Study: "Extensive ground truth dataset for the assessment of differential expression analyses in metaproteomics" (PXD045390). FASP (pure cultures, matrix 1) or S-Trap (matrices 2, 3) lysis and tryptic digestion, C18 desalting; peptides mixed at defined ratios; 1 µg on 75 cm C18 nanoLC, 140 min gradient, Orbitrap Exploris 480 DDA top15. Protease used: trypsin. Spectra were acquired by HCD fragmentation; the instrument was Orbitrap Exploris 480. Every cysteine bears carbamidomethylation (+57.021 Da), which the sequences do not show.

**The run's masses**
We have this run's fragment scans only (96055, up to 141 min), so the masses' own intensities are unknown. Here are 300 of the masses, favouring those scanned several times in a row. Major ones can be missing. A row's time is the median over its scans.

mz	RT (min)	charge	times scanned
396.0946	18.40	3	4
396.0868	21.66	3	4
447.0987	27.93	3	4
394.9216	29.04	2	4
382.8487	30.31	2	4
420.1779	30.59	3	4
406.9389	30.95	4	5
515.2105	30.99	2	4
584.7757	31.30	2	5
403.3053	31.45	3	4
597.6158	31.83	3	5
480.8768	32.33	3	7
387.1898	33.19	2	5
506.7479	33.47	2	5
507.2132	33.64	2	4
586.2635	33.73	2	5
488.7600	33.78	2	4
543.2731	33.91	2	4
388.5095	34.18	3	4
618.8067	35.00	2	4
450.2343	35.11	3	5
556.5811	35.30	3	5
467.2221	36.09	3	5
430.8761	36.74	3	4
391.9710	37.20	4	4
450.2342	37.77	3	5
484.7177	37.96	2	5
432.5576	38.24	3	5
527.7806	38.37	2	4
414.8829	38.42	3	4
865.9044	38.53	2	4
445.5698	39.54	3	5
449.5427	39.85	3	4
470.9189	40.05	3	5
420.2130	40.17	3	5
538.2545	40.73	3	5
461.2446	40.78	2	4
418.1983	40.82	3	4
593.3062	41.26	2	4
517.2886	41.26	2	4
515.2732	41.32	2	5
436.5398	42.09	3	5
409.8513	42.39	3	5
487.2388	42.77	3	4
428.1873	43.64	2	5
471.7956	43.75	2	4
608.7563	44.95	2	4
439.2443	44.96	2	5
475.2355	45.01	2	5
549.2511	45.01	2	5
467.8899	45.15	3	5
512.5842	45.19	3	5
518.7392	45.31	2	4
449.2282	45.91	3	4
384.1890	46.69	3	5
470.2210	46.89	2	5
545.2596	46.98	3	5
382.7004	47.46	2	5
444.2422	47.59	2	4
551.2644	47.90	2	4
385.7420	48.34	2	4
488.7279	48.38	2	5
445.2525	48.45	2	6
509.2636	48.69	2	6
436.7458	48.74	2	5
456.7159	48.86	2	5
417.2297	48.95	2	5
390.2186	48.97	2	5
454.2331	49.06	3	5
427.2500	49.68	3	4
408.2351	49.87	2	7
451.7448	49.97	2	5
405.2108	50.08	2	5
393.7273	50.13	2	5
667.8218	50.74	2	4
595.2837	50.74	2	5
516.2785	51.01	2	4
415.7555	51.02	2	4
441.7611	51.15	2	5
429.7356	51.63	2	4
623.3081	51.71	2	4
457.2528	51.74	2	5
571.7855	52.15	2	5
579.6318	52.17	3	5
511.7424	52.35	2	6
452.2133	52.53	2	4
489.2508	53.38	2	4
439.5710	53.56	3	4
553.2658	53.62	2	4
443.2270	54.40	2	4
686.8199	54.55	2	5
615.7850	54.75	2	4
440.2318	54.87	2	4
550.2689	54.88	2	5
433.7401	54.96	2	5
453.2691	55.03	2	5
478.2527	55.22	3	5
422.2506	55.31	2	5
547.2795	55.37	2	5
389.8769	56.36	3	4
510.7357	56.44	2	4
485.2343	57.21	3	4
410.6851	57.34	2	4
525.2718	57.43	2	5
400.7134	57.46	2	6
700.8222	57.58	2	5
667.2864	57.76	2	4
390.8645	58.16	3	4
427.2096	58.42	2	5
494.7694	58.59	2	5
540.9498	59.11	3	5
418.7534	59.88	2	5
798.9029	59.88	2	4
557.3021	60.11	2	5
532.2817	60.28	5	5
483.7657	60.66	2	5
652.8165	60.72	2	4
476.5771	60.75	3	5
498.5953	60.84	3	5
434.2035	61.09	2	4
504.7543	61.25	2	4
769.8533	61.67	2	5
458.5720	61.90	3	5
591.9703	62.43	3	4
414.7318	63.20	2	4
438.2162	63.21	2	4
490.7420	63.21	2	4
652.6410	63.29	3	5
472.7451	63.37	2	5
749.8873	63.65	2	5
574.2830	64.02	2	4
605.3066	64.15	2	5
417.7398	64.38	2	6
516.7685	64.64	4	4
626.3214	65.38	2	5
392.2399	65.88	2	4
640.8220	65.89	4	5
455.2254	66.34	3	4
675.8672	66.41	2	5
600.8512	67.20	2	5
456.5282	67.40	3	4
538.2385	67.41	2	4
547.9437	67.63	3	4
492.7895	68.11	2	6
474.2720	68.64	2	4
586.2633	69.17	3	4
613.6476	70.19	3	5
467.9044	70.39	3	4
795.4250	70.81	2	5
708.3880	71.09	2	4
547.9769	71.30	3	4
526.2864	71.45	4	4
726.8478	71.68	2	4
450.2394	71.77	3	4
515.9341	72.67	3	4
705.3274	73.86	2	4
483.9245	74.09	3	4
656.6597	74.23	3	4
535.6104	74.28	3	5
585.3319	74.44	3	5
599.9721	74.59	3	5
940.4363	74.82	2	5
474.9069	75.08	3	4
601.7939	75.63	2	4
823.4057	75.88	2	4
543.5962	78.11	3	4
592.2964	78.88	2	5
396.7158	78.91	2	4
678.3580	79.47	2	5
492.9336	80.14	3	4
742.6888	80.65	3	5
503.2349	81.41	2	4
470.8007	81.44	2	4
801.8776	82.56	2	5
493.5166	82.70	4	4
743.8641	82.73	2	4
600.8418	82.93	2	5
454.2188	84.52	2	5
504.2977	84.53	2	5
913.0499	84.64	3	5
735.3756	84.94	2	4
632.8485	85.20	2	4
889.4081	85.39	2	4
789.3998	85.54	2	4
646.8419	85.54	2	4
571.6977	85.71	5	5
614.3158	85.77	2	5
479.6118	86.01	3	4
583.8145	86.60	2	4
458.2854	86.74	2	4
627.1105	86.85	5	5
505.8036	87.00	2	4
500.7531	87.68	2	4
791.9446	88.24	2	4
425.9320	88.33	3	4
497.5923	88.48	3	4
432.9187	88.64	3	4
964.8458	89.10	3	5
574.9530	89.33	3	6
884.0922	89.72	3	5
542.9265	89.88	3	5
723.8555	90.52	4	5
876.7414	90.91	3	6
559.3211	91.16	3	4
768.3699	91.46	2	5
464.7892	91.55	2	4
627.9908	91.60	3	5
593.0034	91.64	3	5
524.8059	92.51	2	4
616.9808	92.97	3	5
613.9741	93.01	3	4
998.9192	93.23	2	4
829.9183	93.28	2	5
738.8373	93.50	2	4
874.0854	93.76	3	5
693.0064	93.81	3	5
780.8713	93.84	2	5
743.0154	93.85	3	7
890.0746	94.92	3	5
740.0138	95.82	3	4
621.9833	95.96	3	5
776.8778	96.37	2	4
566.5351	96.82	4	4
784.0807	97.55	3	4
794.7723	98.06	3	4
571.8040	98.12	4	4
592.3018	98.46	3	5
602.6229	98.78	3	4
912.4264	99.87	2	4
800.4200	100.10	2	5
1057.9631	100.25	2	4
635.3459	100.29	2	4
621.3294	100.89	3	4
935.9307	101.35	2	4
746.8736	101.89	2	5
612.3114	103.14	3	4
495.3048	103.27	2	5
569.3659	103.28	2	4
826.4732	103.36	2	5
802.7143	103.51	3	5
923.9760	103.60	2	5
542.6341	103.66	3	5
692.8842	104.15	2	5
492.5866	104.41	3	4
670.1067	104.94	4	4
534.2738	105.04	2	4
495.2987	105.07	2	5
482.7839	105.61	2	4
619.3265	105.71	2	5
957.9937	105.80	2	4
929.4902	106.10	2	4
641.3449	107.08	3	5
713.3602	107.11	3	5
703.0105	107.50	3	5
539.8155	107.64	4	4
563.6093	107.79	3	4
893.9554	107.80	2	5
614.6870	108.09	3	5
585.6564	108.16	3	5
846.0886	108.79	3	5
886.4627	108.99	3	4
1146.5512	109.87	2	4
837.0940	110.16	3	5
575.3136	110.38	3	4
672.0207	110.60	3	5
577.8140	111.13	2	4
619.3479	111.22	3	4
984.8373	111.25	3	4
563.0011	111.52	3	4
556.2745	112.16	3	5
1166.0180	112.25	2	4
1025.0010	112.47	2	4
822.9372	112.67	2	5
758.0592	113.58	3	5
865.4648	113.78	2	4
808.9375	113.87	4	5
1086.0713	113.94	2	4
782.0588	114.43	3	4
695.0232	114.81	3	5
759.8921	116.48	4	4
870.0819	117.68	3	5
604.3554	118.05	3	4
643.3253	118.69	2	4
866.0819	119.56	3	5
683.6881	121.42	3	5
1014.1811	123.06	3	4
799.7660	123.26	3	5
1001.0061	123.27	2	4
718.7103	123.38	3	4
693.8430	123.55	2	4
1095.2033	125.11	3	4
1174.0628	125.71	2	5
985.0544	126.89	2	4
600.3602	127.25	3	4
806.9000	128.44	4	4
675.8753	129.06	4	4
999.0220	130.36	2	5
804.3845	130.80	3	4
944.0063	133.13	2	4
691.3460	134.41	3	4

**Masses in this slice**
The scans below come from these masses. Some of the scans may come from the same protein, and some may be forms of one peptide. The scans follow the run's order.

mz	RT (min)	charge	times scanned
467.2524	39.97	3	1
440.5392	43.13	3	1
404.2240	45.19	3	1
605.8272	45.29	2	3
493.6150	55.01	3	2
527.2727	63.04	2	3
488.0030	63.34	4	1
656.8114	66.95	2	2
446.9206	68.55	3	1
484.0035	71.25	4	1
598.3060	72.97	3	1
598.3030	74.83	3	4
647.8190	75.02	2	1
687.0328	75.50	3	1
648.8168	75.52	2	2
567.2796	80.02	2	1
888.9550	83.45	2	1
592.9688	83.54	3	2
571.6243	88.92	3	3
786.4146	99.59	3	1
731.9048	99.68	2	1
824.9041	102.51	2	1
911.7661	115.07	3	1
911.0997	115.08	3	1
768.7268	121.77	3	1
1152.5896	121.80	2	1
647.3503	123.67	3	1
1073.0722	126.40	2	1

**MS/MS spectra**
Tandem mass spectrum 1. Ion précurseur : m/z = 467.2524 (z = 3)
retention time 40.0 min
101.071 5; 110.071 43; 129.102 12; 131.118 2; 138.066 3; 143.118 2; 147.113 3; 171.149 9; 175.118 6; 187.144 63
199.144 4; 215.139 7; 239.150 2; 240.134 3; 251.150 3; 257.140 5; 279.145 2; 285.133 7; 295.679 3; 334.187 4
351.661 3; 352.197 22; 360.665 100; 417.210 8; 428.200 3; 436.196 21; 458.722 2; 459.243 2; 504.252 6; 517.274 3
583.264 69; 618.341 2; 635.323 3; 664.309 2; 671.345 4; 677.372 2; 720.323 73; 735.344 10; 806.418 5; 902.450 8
Hits:
1. LQQKPGMLSGGQR - 0.35
2. something unlisted - 0.65
Protein: ATP-binding component of ABC transporter (pRL110489, Q1M5P7, Rhizobium johnstonii), if the peptide is right
Matched peaks:
101.07: imm. Q
175.12: y1
352.20: b3-H2O
504.25: y5
635.32: y12-NH3++
902.45: y9

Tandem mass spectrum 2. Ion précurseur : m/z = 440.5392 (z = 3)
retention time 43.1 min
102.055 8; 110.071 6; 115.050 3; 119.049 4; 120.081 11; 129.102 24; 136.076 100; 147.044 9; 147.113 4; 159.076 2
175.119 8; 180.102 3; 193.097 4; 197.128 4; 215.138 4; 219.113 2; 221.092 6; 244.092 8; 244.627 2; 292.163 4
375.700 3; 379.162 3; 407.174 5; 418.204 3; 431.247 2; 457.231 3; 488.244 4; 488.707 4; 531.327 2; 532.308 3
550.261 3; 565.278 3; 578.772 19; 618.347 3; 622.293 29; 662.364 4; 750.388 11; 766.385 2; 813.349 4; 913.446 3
Hits:
1. YGGEYKGFNER - 0.99
Protein: Aldehyde dehydrogenase (RL3345, Q1MDZ5, Rhizobium johnstonii)
Matched peaks:
102.06: imm. E
115.05: internal GG
120.08: imm. F
136.08: imm. Y
175.12: y1
193.10: a2
221.09: b2
244.09: internal NE
292.16: internal YK
375.70: y6++
418.20: y3
457.23: y7++
550.26: y9++
565.28: y4
578.77: y10++
622.29: y5
750.39: y6
913.45: y7

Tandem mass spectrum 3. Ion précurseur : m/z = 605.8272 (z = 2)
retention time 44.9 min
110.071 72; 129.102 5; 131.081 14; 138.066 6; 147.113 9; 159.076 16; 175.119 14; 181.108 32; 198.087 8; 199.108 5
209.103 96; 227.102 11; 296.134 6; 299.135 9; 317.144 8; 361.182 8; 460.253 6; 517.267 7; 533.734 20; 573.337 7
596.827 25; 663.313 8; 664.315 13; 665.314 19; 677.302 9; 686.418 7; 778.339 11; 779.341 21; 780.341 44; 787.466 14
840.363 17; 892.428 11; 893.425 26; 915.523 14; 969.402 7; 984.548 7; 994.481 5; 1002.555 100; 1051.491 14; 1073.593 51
Hits:
1. HASQTLLVGER - 0.99
Protein: Aldehyde dehydrogenase (RL3345, Q1MDZ5, Rhizobium johnstonii)
Matched peaks:
110.07: imm. H
131.08: internal AS-CO
159.08: internal AS
175.12: y1
181.11: a2
209.10: b2
296.13: b3
299.14: internal SQT-H2O
317.14: internal SQT
361.18: y3
460.25: y4
573.34: y5
596.83: precursor-H2O++
686.42: y6
787.47: y7
915.52: y8
984.55: y9-H2O
1002.56: y9
1073.59: y10

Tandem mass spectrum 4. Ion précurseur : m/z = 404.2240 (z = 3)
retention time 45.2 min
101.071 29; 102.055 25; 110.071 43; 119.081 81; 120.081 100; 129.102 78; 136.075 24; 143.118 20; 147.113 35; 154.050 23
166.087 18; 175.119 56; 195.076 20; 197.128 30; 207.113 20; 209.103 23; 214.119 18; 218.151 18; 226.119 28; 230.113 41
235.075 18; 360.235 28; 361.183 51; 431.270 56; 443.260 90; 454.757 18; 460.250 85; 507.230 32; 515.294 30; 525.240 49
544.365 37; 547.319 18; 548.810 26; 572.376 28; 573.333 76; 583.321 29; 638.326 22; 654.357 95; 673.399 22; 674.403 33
Same neutral mass as scan 3, at another charge and at about the same time. Shared peaks include scan 3's b2, y1, y3, y4 and y5.
Hits:
1. HASQTLLVGER - 0.99
Protein: Aldehyde dehydrogenase (RL3345, Q1MDZ5, Rhizobium johnstonii)
Matched peaks:
101.07: imm. Q
102.06: imm. E
110.07: imm. H
175.12: y1
209.10: b2
361.18: y3
460.25: y4
507.23: b5-H2O
525.24: b5
573.33: y5
638.33: b6

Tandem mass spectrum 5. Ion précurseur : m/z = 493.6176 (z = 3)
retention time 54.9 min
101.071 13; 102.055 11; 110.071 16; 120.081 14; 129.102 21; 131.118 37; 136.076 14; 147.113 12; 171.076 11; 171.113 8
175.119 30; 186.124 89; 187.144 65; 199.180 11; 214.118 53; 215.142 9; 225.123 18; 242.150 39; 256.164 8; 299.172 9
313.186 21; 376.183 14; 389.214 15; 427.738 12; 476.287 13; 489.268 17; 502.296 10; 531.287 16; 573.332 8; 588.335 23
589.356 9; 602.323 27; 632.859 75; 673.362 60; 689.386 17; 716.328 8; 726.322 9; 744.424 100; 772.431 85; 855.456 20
Hits:
1. TIGVRPEHLTLSR - 0.50
2. something unlisted - 0.50
Protein: a variant or close relative of ATP-binding component of ABC transporter (pRL110489, Q1M5P7, Rhizobium johnstonii), if the peptide is right
Matched peaks:
102.06: imm. E
110.07: imm. H
175.12: y1
187.14: a2
215.14: b2
476.29: y4
502.30: b9++
589.36: y5
632.86: y11++
855.46: y7
Another precursor seems to contribute: LQGVVINDK/2 at m/z 493.29, with y1 147.11, b2 242.15, b3 299.17, y3 376.18, y4 489.27, y5 588.34, y7 744.42

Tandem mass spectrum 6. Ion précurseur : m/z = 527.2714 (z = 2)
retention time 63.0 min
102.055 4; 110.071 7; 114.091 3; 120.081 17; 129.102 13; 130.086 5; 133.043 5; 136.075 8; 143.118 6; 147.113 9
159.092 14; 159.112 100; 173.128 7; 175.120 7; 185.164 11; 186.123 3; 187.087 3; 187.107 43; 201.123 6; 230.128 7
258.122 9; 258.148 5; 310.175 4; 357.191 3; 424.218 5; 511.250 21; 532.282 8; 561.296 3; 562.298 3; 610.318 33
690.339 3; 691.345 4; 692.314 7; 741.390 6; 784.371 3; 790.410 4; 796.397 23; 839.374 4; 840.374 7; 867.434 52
Hits:
1. SVAWVSNYK - 0.99
Protein: Aldehyde dehydrogenase (RL3345, Q1MDZ5, Rhizobium johnstonii)
Matched peaks:
129.10: y1-H2O
130.09: y1-NH3
136.08: imm. Y
147.11: y1
159.09: imm. W
159.11: a2
187.11: b2
230.13: internal AW-CO
258.12: internal AW
258.15: b3
310.18: y2
357.19: internal VAW
424.22: y3
511.25: y4
610.32: y5
796.40: y6
867.43: y7

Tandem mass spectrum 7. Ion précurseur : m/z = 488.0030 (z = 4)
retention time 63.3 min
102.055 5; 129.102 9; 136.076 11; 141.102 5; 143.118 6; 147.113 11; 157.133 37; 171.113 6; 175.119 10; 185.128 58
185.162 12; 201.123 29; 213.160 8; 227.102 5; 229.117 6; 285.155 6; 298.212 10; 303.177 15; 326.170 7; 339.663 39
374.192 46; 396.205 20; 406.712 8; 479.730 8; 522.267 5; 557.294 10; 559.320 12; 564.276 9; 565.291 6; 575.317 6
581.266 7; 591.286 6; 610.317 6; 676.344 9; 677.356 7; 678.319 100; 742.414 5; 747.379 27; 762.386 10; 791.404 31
Hits:
1. LGNPLDPETSLGPM[Oxidation]AHKR - 0.90
Protein: Aldehyde dehydrogenase (RL3345, Q1MDZ5, Rhizobium johnstonii)
Matched peaks:
102.06: imm. E
143.12: a2
171.11: b2
175.12: y1
285.16: b3
406.71: y7++
557.29: y10++
610.32: b6

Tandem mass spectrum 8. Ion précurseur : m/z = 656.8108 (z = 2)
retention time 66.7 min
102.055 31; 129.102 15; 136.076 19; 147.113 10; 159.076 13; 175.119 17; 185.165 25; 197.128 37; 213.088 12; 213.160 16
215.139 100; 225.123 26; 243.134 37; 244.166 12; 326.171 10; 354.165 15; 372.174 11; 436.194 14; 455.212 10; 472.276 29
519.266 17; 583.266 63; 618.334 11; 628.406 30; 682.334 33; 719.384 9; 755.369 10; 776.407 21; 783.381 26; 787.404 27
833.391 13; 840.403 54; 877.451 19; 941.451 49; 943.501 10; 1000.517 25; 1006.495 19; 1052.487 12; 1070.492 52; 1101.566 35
Hits:
1. EIETGTVFM[Oxidation]NR - 0.99
Protein: Aldehyde dehydrogenase (RL3345, Q1MDZ5, Rhizobium johnstonii)
Matched peaks:
102.06: a1
159.08: internal TG
175.12: y1
215.14: a2
225.12: b2-H2O
243.13: b2
354.17: b3-H2O
372.17: b3
436.19: y3
455.21: b4-H2O
519.27: y4-CH4SO
583.27: y4
618.33: y5-CH4SO
682.33: y5
719.38: y6-CH4SO
776.41: y7-CH4SO
783.38: y6
840.40: y7
877.45: y8-CH4SO
941.45: y8
1006.50: y9-CH4SO
1052.49: y9-H2O
1070.49: y9

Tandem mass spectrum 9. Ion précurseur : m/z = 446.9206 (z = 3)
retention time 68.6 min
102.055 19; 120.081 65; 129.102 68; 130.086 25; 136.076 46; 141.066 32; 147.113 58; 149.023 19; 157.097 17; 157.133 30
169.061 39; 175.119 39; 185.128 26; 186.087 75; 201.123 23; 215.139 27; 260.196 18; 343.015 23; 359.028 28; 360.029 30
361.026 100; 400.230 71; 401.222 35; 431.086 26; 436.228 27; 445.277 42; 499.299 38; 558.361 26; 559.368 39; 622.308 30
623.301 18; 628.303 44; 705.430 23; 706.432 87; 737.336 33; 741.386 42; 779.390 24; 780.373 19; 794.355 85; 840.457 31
Hits:
1. ARDGLDLVVPQR - 0.90
Protein: DNA 3'-5' helicase (uvrD, Q1MLQ3, Rhizobium johnstonii)
Matched peaks:
175.12: y1
400.23: y3
499.30: y4
628.30: b6
741.39: b7
840.46: b8
Another precursor seems to contribute: VGDWFNR/2 at m/z 447.22, with b2 157.10, y3 436.23, y4 622.31, y5 737.34, y6 794.36

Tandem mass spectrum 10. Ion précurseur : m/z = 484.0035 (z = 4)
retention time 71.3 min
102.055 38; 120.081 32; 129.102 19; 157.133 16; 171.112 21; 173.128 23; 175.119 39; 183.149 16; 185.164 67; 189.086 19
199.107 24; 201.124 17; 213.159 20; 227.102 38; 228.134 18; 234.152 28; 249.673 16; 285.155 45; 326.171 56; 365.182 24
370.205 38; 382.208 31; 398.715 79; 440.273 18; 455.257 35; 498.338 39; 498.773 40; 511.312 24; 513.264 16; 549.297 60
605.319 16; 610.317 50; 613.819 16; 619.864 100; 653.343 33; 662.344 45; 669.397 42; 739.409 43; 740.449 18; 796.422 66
Against scan 7, this peptide measures about 16.00 Da lighter. Shared peaks include that scan's b2, b3, b6 and y1. Moved by the same mass, divided by the ion's charge: that scan's y7++ to 398.72, y10++ to 549.30.
Hits:
1. LGNPLDPETSLGPMAHKR - 0.99
Protein: Aldehyde dehydrogenase (RL3345, Q1MDZ5, Rhizobium johnstonii)
Matched peaks:
102.06: imm. E
171.11: b2
173.13: internal SL-CO
175.12: y1
189.09: internal TS
199.11: internal PE-CO
201.12: internal SL
227.10: internal PE
285.16: b3
326.17: internal PLD
365.18: b4-NH3
370.21: y6++
382.21: b4
398.72: y7++
440.27: y3
455.26: y8++
498.77: y9++
511.31: y4
549.30: y10++
610.32: b6
613.82: y11++
653.34: y12-H2O++
662.34: y12++
739.41: y6
796.42: y7

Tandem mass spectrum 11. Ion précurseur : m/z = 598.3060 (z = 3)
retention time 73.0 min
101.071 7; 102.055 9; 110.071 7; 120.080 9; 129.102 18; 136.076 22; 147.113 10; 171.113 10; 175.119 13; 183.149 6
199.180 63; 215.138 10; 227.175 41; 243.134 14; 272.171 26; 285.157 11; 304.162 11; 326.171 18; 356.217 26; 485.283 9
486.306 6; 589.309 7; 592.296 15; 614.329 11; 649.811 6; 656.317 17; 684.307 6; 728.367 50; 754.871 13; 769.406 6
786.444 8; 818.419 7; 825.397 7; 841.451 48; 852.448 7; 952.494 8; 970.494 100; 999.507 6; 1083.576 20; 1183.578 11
Relative to scan 10, this peptide measures about 140.09 Da lighter. Shared peaks include scan 10's b2 and b3. Moved by the same mass, divided by the ion's charge: scan 10's y12++ to 592.30 (y11++ here).
Hits:
1. LGNPLDPETSLGPM[Oxidation]AHK - 0.90
Protein: Aldehyde dehydrogenase (RL3345, Q1MDZ5, Rhizobium johnstonii)
Matched peaks:
102.06: imm. E
110.07: imm. H
129.10: y1-H2O
147.11: y1
171.11: b2
285.16: b3
592.30: y11++
649.81: y12++
656.32: y6
754.87: y14++
769.41: y7
818.42: b8-H2O
1183.58: y11
Another precursor seems to contribute: ILEINENVPR/2 at m/z 598.83, with y1 175.12, b2 227.18, y2 272.17, b3 356.22, y4 485.28, y5 614.33, y6 728.37, y7 841.45, y8 970.49, y9 1083.58

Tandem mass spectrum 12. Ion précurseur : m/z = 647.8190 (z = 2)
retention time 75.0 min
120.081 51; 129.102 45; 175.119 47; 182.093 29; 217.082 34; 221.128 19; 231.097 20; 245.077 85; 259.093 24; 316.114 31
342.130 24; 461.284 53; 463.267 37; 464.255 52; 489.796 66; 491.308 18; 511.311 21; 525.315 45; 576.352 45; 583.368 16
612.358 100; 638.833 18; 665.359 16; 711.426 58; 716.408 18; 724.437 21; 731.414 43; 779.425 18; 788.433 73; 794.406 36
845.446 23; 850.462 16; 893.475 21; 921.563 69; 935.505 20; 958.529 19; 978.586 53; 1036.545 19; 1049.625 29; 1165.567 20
Hits:
1. EETFGPAVGIM[Oxidation]K - 0.90
Protein: Aldehyde dehydrogenase (RL3345, Q1MDZ5, Rhizobium johnstonii)
Matched peaks:
120.08: imm. F
129.10: y1-H2O
231.10: a2
259.09: b2
342.13: b3-H2O
464.26: y4
724.44: y8-CH4SO
731.41: y7
788.43: y8
935.51: y9
1036.55: y10

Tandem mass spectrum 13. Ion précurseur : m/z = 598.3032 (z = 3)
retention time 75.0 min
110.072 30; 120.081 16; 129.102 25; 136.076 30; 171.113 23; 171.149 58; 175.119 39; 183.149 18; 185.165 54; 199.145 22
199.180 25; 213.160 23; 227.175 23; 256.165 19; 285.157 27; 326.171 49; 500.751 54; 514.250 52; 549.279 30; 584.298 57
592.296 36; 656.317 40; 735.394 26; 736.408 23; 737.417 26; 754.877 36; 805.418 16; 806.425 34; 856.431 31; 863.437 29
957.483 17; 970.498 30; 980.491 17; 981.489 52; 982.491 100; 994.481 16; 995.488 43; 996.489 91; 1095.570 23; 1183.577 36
Same precursor as scan 11, but 2 min later. The peaks in common include that scan's b2, b3, y6, y11, y11++ and y14++.
Hits:
1. LGNPLDPETSLGPM[Oxidation]AHK - 0.90
Protein: Aldehyde dehydrogenase (RL3345, Q1MDZ5, Rhizobium johnstonii)
Matched peaks:
110.07: imm. H
129.10: y1-H2O
171.11: b2
285.16: b3
592.30: y11++
656.32: y6
754.88: y14++
856.43: y8
957.48: y9
1183.58: y11

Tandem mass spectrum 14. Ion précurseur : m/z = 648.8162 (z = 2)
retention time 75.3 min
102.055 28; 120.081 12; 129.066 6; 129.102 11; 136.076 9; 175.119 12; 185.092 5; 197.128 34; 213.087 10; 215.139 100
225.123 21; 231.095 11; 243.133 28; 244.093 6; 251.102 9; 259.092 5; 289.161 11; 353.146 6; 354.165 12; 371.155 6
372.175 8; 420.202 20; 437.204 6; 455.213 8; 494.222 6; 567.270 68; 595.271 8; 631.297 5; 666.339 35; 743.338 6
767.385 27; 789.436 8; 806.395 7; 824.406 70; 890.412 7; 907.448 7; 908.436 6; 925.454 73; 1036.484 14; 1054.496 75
Compared with scan 8, this peptide measures about 15.99 Da lighter. Recurring here: that scan's b2, b3 and y1. Moved by the same mass: that scan's y3 to 420.20, y4 to 567.27, y5 to 666.34, y6 to 767.39, y7 to 824.41.
Hits:
1. EIETGTVFMNR - 0.99
Protein: Aldehyde dehydrogenase (RL3345, Q1MDZ5, Rhizobium johnstonii)
Matched peaks:
102.06: a1
120.08: imm. F
175.12: y1
213.09: internal ET-H2O
215.14: a2
225.12: b2-H2O
231.10: internal ET
243.13: b2
289.16: y2
354.17: b3-H2O
372.18: b3
420.20: y3
455.21: b4-H2O
567.27: y4
631.30: b6
666.34: y5
767.39: y6
806.40: y7-H2O
824.41: y7
907.45: y8-H2O
925.45: y8
1036.48: y9-H2O
1054.50: y9

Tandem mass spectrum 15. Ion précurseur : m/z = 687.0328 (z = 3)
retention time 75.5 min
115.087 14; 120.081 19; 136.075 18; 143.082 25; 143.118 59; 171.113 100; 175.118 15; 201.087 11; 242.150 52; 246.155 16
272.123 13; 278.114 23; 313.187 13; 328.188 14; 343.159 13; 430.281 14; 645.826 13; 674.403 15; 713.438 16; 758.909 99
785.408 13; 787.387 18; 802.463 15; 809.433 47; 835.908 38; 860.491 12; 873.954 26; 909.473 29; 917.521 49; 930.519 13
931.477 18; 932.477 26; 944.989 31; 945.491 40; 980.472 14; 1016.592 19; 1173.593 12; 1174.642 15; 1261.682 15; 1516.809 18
Hits:
1. VAAAETPSASSAVGFAIRPEK - 0.99
Protein: Spermidine/putrescine import ATP-binding protein PotA (potA, Q1ML95, Rhizobium johnstonii)
Matched peaks:
115.09: internal AA-CO
120.08: imm. F
143.08: internal AA
143.12: a2
171.11: b2
201.09: internal AE
242.15: b3
272.12: internal AAE
313.19: b4
343.16: internal AAAE
758.91: y15++
809.43: y16++
860.49: y7
873.95: y17++
909.47: y18++
917.52: y8
944.99: y19++
945.49: y19++ iso1
1016.59: y9
1261.68: y12
1516.81: y15

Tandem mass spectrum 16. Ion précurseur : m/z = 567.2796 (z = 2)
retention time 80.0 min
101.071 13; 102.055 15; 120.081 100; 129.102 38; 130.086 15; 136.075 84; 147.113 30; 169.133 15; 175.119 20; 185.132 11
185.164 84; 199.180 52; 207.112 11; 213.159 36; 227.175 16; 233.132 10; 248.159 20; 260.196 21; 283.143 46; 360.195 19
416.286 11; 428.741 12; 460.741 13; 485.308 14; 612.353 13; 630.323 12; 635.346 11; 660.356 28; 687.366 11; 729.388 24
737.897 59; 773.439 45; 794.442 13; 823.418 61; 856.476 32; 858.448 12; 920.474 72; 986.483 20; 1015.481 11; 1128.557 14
Hits:
1. FYGDYEVLK - 0.99
Protein: ATP-binding component of ABC transporter (pRL110489, Q1M5P7, Rhizobium johnstonii)
Matched peaks:
102.06: imm. E
120.08: imm. F
129.10: y1-H2O
130.09: y1-NH3
136.08: imm. Y
147.11: y1
260.20: y2
283.14: a2
823.42: y7
986.48: y8
Another precursor seems to contribute: LVM[Oxidation]IEDGVLK/2 at m/z 566.82, with b2 213.16, b3 360.20, y4 416.29, y6 660.36, y7 773.44, y8 920.47

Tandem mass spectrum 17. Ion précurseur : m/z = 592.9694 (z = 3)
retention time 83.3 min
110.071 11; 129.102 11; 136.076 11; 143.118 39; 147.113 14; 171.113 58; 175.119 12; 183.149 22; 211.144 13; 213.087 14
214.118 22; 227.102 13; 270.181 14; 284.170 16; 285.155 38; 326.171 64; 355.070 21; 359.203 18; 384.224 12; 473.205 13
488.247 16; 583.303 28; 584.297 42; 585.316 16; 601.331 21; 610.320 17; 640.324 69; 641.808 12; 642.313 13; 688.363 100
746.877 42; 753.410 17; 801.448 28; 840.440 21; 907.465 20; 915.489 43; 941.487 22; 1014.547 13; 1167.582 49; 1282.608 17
Against scan 13, the neutral mass is about 16.00 Da lighter. The peaks in common include scan 13's b2 and b3. Moved by the same mass, divided by the ion's charge: scan 13's y6 to 640.32, y8 to 840.44, y9 to 941.49, y11 to 1167.58, y11++ to 584.30.
Hits:
1. LGNPLDPETSLGPMAHK - 0.99
Protein: Aldehyde dehydrogenase (RL3345, Q1MDZ5, Rhizobium johnstonii)
Matched peaks:
110.07: imm. H
129.10: y1-H2O
143.12: a2
147.11: y1
171.11: b2
183.15: internal PL-CO
211.14: internal PL
213.09: internal DP
227.10: internal PE
284.17: y2
285.16: b3
326.17: internal PLD
583.30: y5
584.30: y11++
610.32: b6
640.32: y6
641.81: y12++
642.31: y12++ iso1
746.88: y14++
753.41: y7
840.44: y8
941.49: y9
1167.58: y11
1282.61: y12
Another precursor seems to contribute: GIVNISIEPSR/2 at m/z 592.84, with y1 175.12, b3 270.18, y3 359.20, b4 384.22, y4 488.25, y5 601.33, y6 688.36, y7 801.45, y8 915.49

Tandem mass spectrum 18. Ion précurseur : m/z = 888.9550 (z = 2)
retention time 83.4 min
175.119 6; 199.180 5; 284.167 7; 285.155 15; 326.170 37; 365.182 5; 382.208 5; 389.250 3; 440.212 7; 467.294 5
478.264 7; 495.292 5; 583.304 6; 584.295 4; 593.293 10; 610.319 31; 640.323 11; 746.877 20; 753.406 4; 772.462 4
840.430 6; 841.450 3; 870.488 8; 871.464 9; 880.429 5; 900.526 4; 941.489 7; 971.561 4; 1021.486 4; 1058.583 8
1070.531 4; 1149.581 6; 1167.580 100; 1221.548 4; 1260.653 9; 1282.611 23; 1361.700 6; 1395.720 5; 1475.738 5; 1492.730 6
Same neutral mass as scan 17, in a different charge state and at about the same time. Shared peaks include scan 17's y6, y7, y8, y9, y11, y11++, y12 and y14++.
Hits:
1. LGNPLDPETSLGPMAHK - 0.99
Protein: Aldehyde dehydrogenase (RL3345, Q1MDZ5, Rhizobium johnstonii)
Matched peaks:
285.16: b3
326.17: internal PLD
365.18: b4-NH3
382.21: b4
440.21: internal NPLD
467.29: a5
478.26: b5-NH3
495.29: b5
583.30: y5
584.30: y11++
593.29: b6-NH3
610.32: b6
640.32: y6
746.88: y14++
753.41: y7
840.43: y8
880.43: precursor-NH3++
941.49: y9
1070.53: y10
1149.58: y11-H2O
1167.58: y11
1282.61: y12
1492.73: y14

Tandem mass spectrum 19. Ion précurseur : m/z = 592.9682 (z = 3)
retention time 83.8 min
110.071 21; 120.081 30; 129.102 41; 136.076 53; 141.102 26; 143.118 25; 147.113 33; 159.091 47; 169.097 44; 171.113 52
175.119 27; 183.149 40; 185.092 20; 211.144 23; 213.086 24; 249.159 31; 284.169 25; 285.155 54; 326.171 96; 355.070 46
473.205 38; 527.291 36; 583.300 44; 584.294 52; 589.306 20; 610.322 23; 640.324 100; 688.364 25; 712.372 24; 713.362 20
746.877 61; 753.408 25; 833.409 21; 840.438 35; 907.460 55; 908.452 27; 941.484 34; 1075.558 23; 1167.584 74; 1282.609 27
The same precursor as scan 17 and at about the same time. Recurring here: scan 17's y6, y7, y8, y9, y11, y11++, y12 and y14++.
Hits:
1. LGNPLDPETSLGPMAHK - 0.99
Protein: Aldehyde dehydrogenase (RL3345, Q1MDZ5, Rhizobium johnstonii)
Matched peaks:
110.07: imm. H
129.10: y1-H2O
143.12: a2
147.11: y1
171.11: b2
183.15: internal PL-CO
185.09: internal DP-CO
211.14: internal PL
213.09: internal DP
284.17: y2
285.16: b3
326.17: internal PLD
583.30: y5
584.29: y11++
610.32: b6
640.32: y6
746.88: y14++
753.41: y7
840.44: y8
941.48: y9
1167.58: y11
1282.61: y12

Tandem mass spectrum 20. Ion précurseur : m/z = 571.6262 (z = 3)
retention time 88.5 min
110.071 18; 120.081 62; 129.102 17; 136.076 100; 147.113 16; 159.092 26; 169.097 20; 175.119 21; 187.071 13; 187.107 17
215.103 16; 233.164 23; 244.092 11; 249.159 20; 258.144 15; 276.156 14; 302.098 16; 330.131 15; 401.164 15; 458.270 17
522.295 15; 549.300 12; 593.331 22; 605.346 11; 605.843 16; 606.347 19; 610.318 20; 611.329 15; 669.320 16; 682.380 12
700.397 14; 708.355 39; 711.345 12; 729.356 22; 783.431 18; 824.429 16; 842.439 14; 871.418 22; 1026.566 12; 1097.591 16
Hits:
1. IYVHESLYDAFVEK - 0.90
Protein: Aldehyde dehydrogenase (RL3345, Q1MDZ5, Rhizobium johnstonii)
Matched peaks:
110.07: imm. H
120.08: imm. F
129.10: y1-H2O
136.08: imm. Y
147.11: y1
187.07: internal DA
249.16: a2
258.14: y2-H2O
276.16: y2
522.30: y4
593.33: y5
669.32: y11++
708.36: y6
711.35: b6-H2O
729.36: b6
824.43: b7-H2O
842.44: b7
871.42: y7

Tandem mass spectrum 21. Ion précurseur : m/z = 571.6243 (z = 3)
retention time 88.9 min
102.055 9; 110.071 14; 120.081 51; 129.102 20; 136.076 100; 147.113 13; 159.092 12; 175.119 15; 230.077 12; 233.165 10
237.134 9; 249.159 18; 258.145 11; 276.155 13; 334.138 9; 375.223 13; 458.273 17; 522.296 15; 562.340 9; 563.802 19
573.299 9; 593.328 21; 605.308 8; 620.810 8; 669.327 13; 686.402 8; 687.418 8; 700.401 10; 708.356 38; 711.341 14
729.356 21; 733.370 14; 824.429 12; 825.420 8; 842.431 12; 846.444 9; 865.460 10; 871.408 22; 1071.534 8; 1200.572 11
The same precursor as scan 20 and at about the same time. Recurring here: that scan's b6, b7, y1, y2, y4, y5, y6 and y11++.
Hits:
1. IYVHESLYDAFVEK - 0.99
Protein: Aldehyde dehydrogenase (RL3345, Q1MDZ5, Rhizobium johnstonii)
Matched peaks:
102.06: imm. E
110.07: imm. H
120.08: imm. F
129.10: y1-H2O
136.08: imm. Y
147.11: y1
237.13: internal VH
249.16: a2
258.15: y2-H2O
276.16: y2
334.14: internal DAF
375.22: y3
522.30: y4
593.33: y5
669.33: y11++
708.36: y6
711.34: b6-H2O
729.36: b6
824.43: b7-H2O
842.43: b7
1071.53: y9
1200.57: y10

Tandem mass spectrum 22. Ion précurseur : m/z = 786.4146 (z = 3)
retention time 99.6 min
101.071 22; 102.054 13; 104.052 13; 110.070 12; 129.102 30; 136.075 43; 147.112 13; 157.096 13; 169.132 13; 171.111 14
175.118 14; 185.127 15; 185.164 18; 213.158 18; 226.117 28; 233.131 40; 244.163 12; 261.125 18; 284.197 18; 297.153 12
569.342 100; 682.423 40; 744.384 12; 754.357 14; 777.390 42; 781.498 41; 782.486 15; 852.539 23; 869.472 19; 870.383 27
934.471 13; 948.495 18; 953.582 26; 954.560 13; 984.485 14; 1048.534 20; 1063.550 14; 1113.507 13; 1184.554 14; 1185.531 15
Hits:
1. GVSANGVEVDYQGQTAVLPVTPR - 0.90
Protein: ATP-binding component of ABC transporter (pRL110489, Q1M5P7, Rhizobium johnstonii)
Matched peaks:
101.07: imm. Q
102.05: imm. E
129.10: a2
136.08: imm. Y
157.10: b2
171.11: internal AV
175.12: y1
185.16: internal VL-CO
213.16: internal VL
226.12: b3-H2O
284.20: internal AVL
297.15: b4-H2O
569.34: y5
682.42: y6
781.50: y7
852.54: y8
953.58: y9
1048.53: y20-H2O++

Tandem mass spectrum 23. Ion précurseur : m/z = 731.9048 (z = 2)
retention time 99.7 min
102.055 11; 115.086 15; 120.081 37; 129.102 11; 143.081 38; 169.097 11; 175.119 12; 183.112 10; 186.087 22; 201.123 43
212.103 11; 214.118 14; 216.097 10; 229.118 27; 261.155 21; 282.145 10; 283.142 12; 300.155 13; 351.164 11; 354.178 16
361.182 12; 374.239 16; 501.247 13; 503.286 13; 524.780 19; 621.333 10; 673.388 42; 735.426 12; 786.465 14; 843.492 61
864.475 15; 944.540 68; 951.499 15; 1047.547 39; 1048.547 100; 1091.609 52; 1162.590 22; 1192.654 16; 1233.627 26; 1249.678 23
Hits:
1. AAAGTFTGLGLELGGK - 0.90
Protein: Aldehyde dehydrogenase (RL3345, Q1MDZ5, Rhizobium johnstonii)
Matched peaks:
102.06: imm. E
115.09: a2
120.08: imm. F
129.10: y1-H2O
143.08: b2
214.12: b3
261.16: y3
354.18: b5-H2O
374.24: y4
501.25: b6-H2O
503.29: y5
673.39: y7
786.47: y8
843.49: y9
944.54: y10
1091.61: y11
1192.65: y12
1249.68: y13
Another precursor seems to contribute: EVANPSELFLGER/2 at m/z 730.87, with y1 175.12, b2 229.12, b3 300.16, y3 361.18, y5 621.33, y9 1047.55

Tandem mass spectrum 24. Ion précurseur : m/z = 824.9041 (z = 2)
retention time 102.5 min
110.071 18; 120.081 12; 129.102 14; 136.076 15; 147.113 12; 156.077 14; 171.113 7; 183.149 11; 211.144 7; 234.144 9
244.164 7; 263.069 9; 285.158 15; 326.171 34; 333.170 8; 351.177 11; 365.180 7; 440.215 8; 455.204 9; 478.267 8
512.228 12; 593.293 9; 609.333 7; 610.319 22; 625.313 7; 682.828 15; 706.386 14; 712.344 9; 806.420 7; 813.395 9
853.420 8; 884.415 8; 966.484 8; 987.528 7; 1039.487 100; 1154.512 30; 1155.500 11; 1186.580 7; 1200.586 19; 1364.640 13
Compared with scan 19, the neutral mass is about 128.09 Da lighter. The peaks in common include scan 19's b2, b3 and b6. Shifted by that mass: that scan's y2 to 156.08 (y1 here), y5 to 455.20 (y4 here), y6 to 512.23 (y5 here), y7 to 625.31 (y6 here), y8 to 712.34 (y7 here).
Hits:
1. LGNPLDPETSLGPMAH - 0.99
Protein: Aldehyde dehydrogenase (RL3345, Q1MDZ5, Rhizobium johnstonii)
Matched peaks:
110.07: imm. H
156.08: y1
171.11: b2
183.15: internal PL-CO
211.14: internal PL
285.16: b3
326.17: internal PLD
365.18: b4-NH3
440.22: internal NPLD
455.20: y4
478.27: b5-NH3
512.23: y5
593.29: b6-NH3
610.32: b6
625.31: y6
682.83: y13++
712.34: y7
813.40: y8
1039.49: y10
1154.51: y11
1364.64: y13

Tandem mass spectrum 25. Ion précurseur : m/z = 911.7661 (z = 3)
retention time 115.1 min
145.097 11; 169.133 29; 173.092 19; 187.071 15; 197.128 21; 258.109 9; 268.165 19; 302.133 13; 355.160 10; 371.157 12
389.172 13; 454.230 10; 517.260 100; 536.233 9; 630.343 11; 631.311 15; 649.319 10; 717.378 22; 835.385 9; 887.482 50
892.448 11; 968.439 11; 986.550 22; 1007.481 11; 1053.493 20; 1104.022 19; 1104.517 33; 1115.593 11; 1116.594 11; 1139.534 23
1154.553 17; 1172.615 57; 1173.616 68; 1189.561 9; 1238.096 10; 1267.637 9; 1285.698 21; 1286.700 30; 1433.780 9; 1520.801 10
Hits:
1. ADAPVATGINAADCHLFDEAGIAFER isolated at M+2 - 0.90
Protein: ATP-binding component of ABC transporter (pRL110489, Q1M5P7, Rhizobium johnstonii)
Matched peaks:
187.07: b2
258.11: b3
268.17: internal APV
355.16: b4
454.23: b5
892.45: y8
968.44: y17++
1007.48: y9
1053.49: y19++
1104.02: y20++
1104.52: y20++ iso1
1139.53: y21++
1154.55: y10
1267.64: y11

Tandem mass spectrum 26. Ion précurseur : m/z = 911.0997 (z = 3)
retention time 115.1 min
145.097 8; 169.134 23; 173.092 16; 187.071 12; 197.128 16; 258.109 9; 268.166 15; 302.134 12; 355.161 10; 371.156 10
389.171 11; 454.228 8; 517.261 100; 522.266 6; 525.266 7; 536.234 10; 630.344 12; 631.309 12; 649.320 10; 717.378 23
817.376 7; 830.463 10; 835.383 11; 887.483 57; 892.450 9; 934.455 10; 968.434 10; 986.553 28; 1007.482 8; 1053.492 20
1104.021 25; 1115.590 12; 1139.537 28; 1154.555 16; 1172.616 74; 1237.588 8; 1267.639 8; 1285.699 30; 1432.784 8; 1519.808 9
Hits:
1. ADAPVATGINAADCHLFDEAGIAFER - 0.90
Protein: ATP-binding component of ABC transporter (pRL110489, Q1M5P7, Rhizobium johnstonii)
Matched peaks:
187.07: b2
258.11: b3
268.17: internal APV
355.16: b4
454.23: b5
522.27: y4
525.27: b6
892.45: y8
968.43: y17++
1007.48: y9
1053.49: y19++
1104.02: y20++
1139.54: y21++
1154.56: y10
1237.59: y23++
1267.64: y11
Another precursor seems to contribute: TAESFLGEVGLSIPSGEK/2 at m/z 910.97, with b2 173.09, b3 302.13, y5 517.26, b5 536.23, y6 630.34, b6 649.32, y7 717.38, y8 830.46, b8 835.38, y9 887.48, b9 934.46, y10 986.55, y11 1115.59, y12 1172.62, y13 1285.70, y15 1519.81

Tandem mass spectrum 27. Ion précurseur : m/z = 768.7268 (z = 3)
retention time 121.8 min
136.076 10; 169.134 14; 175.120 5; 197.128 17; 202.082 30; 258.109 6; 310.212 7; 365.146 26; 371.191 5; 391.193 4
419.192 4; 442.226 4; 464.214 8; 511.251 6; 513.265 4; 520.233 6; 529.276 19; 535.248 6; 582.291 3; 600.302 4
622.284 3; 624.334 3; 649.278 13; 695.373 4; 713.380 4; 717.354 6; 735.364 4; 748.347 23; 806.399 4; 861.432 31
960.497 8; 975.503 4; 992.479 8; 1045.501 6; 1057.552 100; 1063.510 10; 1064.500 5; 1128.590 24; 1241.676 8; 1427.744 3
Hits:
1. SNYVASIAADALAPVIVEESER - 0.65
2. SNYVASIAADALAPLVVEESER - 0.30
The fragments do not clearly separate these candidates.
Protein: Aldehyde dehydrogenase (RL3345, Q1MDZ5, Rhizobium johnstonii), if the peptide is right
Matched peaks, assuming the first:
136.08: imm. Y
169.13: internal PV-CO
175.12: y1
197.13: internal PV
202.08: b2
258.11: internal AAD
310.21: internal PVI
365.15: b3
371.19: internal IAAD
391.19: y3
464.21: b4
520.23: y4
529.28: y9++
535.25: b5
622.28: b6
649.28: y5
717.35: b7-H2O
735.36: b7
748.35: y6
806.40: b8
861.43: y7
960.50: y8
992.48: b10
1045.50: b11-H2O
1057.55: y9
1063.51: b11
1128.59: y10
1241.68: y11
1427.74: y13

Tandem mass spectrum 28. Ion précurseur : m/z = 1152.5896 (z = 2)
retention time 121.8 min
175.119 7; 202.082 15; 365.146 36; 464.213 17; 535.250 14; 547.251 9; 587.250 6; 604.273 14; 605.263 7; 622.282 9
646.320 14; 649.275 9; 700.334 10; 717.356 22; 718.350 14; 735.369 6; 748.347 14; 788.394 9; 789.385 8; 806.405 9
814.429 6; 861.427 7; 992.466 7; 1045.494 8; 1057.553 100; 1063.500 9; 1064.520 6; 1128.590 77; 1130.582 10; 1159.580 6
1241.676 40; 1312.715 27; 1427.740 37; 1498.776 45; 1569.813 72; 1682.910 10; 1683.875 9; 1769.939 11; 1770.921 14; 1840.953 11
Hits:
1. SNYVASIAADALAPVIVEESER - 0.90
2. SNYVASIAADALAPLVVEESER - 0.10
The fragments do not clearly separate these candidates.
Protein: Aldehyde dehydrogenase (RL3345, Q1MDZ5, Rhizobium johnstonii)
Matched peaks, assuming the first:
175.12: y1
202.08: b2
365.15: b3
464.21: b4
535.25: b5
604.27: b6-H2O
605.26: b6-NH3
622.28: b6
649.28: y5
717.36: b7-H2O
718.35: b7-NH3
735.37: b7
748.35: y6
788.39: b8-H2O
789.39: b8-NH3
806.41: b8
861.43: y7
992.47: b10
1045.49: b11-H2O
1057.55: y9
1063.50: b11
1128.59: y10
1159.58: b12-NH3
1241.68: y11
1312.72: y12
1427.74: y13
1498.78: y14
1569.81: y15
1682.91: y16
1769.94: y17
1840.95: y18

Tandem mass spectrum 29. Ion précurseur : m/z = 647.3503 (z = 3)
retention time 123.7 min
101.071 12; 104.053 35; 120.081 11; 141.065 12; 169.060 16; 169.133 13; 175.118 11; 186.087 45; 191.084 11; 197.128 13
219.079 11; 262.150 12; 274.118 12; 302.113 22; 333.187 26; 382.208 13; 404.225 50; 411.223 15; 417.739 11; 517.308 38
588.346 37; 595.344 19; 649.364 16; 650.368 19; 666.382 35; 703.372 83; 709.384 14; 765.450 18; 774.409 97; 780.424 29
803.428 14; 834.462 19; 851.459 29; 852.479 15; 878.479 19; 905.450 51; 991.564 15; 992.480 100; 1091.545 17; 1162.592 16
Hits:
1. STQPILAAANAVIDLASER - 0.60
2. EPYGPGAAALIDVPAALSAR isolated at M+1 - 0.10
3. something unlisted - 0.30
The fragments do not clearly separate these candidates.
Protein: DNA 3'-5' helicase (uvrD, Q1MLQ3, Rhizobium johnstonii), if the peptide is right
Matched peaks, assuming the first:
101.07: imm. Q
175.12: y1
803.43: y7
Another precursor seems to contribute: ANPVVDLAAVSMADALAASR/3 at m/z 648.00, with b2 186.09, y2 262.15, y3 333.19, b4 382.21, y4 404.23, y5 517.31, y6 588.35, y7 703.37, b7 709.38, y8 774.41, b8 780.42, b9 851.46, y9 905.45, y10 992.48, y11 1091.55, y12 1162.59

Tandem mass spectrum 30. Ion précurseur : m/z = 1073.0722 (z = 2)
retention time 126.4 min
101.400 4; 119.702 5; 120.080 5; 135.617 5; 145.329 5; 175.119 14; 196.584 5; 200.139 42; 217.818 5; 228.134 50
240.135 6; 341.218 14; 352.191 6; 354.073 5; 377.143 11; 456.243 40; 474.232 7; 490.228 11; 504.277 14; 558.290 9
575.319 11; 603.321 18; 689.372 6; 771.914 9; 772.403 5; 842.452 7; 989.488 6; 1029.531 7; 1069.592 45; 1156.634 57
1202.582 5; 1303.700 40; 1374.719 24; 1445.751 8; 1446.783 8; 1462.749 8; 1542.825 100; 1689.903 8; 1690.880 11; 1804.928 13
Hits:
1. NILDFPAAFSPAANIVTLDR - 0.99
Protein: DNA 3'-5' helicase (uvrD, Q1MLQ3, Rhizobium johnstonii)
Matched peaks:
120.08: imm. F
175.12: y1
200.14: a2
228.13: b2
240.14: internal PAA
341.22: b3
456.24: b4
474.23: internal PAAFS
504.28: y4
575.32: a5
603.32: b5
771.91: y15++
842.45: b8
1069.59: y10
1156.63: y11
1303.70: y12
1374.72: y13
1445.75: y14
1542.83: b15
1689.90: y16
1804.93: y17

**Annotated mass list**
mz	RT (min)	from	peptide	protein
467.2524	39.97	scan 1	LQQKPGMLSGGQR (only a guess)	ATP-binding component of ABC transporter (Q1M5P7), if the peptide is right
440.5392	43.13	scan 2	YGGEYKGFNER	Aldehyde dehydrogenase (Q1MDZ5)
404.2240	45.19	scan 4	HASQTLLVGER	Aldehyde dehydrogenase (Q1MDZ5)
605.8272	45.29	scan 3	HASQTLLVGER	Aldehyde dehydrogenase (Q1MDZ5)
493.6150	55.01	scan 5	TIGVRPEHLTLSR (only a guess)	a variant or close relative of ATP-binding component of ABC transporter (Q1M5P7), if the peptide is right
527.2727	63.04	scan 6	SVAWVSNYK	Aldehyde dehydrogenase (Q1MDZ5)
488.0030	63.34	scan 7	LGNPLDPETSLGPM[Oxidation]AHKR	Aldehyde dehydrogenase (Q1MDZ5)
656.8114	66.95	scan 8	EIETGTVFM[Oxidation]NR	Aldehyde dehydrogenase (Q1MDZ5)
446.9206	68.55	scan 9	ARDGLDLVVPQR	uvrD
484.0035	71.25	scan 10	LGNPLDPETSLGPMAHKR	Aldehyde dehydrogenase (Q1MDZ5)
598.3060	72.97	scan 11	LGNPLDPETSLGPM[Oxidation]AHK	Aldehyde dehydrogenase (Q1MDZ5)
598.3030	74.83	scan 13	LGNPLDPETSLGPM[Oxidation]AHK	Aldehyde dehydrogenase (Q1MDZ5)
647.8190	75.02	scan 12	EETFGPAVGIM[Oxidation]K	Aldehyde dehydrogenase (Q1MDZ5)
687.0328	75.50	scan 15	VAAAETPSASSAVGFAIRPEK	potA
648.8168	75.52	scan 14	EIETGTVFMNR	Aldehyde dehydrogenase (Q1MDZ5)
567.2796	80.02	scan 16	FYGDYEVLK	ATP-binding component of ABC transporter (Q1M5P7)
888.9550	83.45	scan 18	LGNPLDPETSLGPMAHK	Aldehyde dehydrogenase (Q1MDZ5)
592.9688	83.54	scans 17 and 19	LGNPLDPETSLGPMAHK	Aldehyde dehydrogenase (Q1MDZ5)
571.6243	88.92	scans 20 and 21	IYVHESLYDAFVEK	Aldehyde dehydrogenase (Q1MDZ5)
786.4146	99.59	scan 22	GVSANGVEVDYQGQTAVLPVTPR	ATP-binding component of ABC transporter (Q1M5P7)
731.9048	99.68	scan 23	AAAGTFTGLGLELGGK	Aldehyde dehydrogenase (Q1MDZ5)
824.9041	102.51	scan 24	LGNPLDPETSLGPMAH	Aldehyde dehydrogenase (Q1MDZ5)
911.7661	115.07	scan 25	ADAPVATGINAADCHLFDEAGIAFER isolated at M+2	ATP-binding component of ABC transporter (Q1M5P7)
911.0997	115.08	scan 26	ADAPVATGINAADCHLFDEAGIAFER	ATP-binding component of ABC transporter (Q1M5P7)
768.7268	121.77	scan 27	SNYVASIAADALAPVIVEESER (uncertain)	Aldehyde dehydrogenase (Q1MDZ5), if the peptide is right
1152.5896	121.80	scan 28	SNYVASIAADALAPVIVEESER	Aldehyde dehydrogenase (Q1MDZ5)
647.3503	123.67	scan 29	STQPILAAANAVIDLASER (uncertain)	uvrD, if the peptide is right
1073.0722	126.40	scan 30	NILDFPAAFSPAANIVTLDR	uvrD

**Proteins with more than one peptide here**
- Scans 2, 3, 4, 6, 7, 8, 10, 11, 12, 13, 14, 17, 18, 19, 20, 21, 23, 24 and 28: 11 peptides of Aldehyde dehydrogenase (RL3345, Q1MDZ5, Rhizobium johnstonii). These scans cover residues 80-112, 156-166, 218-233, 269-309, 361-372 and 408-418 of its 461 residues. Scan 27 may belong here too.
- Scans 9 and 30: 2 peptides of DNA 3'-5' helicase (uvrD, Q1MLQ3, Rhizobium johnstonii). These scans cover residues 281-300 and 611-622 of its 685 residues. Scan 29 may belong here too.
- Scans 16, 22, 25 and 26: 3 peptides of ATP-binding component of ABC transporter (pRL110489, Q1M5P7, Rhizobium johnstonii). These scans cover residues 12-20, 248-270 and 335-360 of its 377 residues. Scans 1 and 5 may belong here too.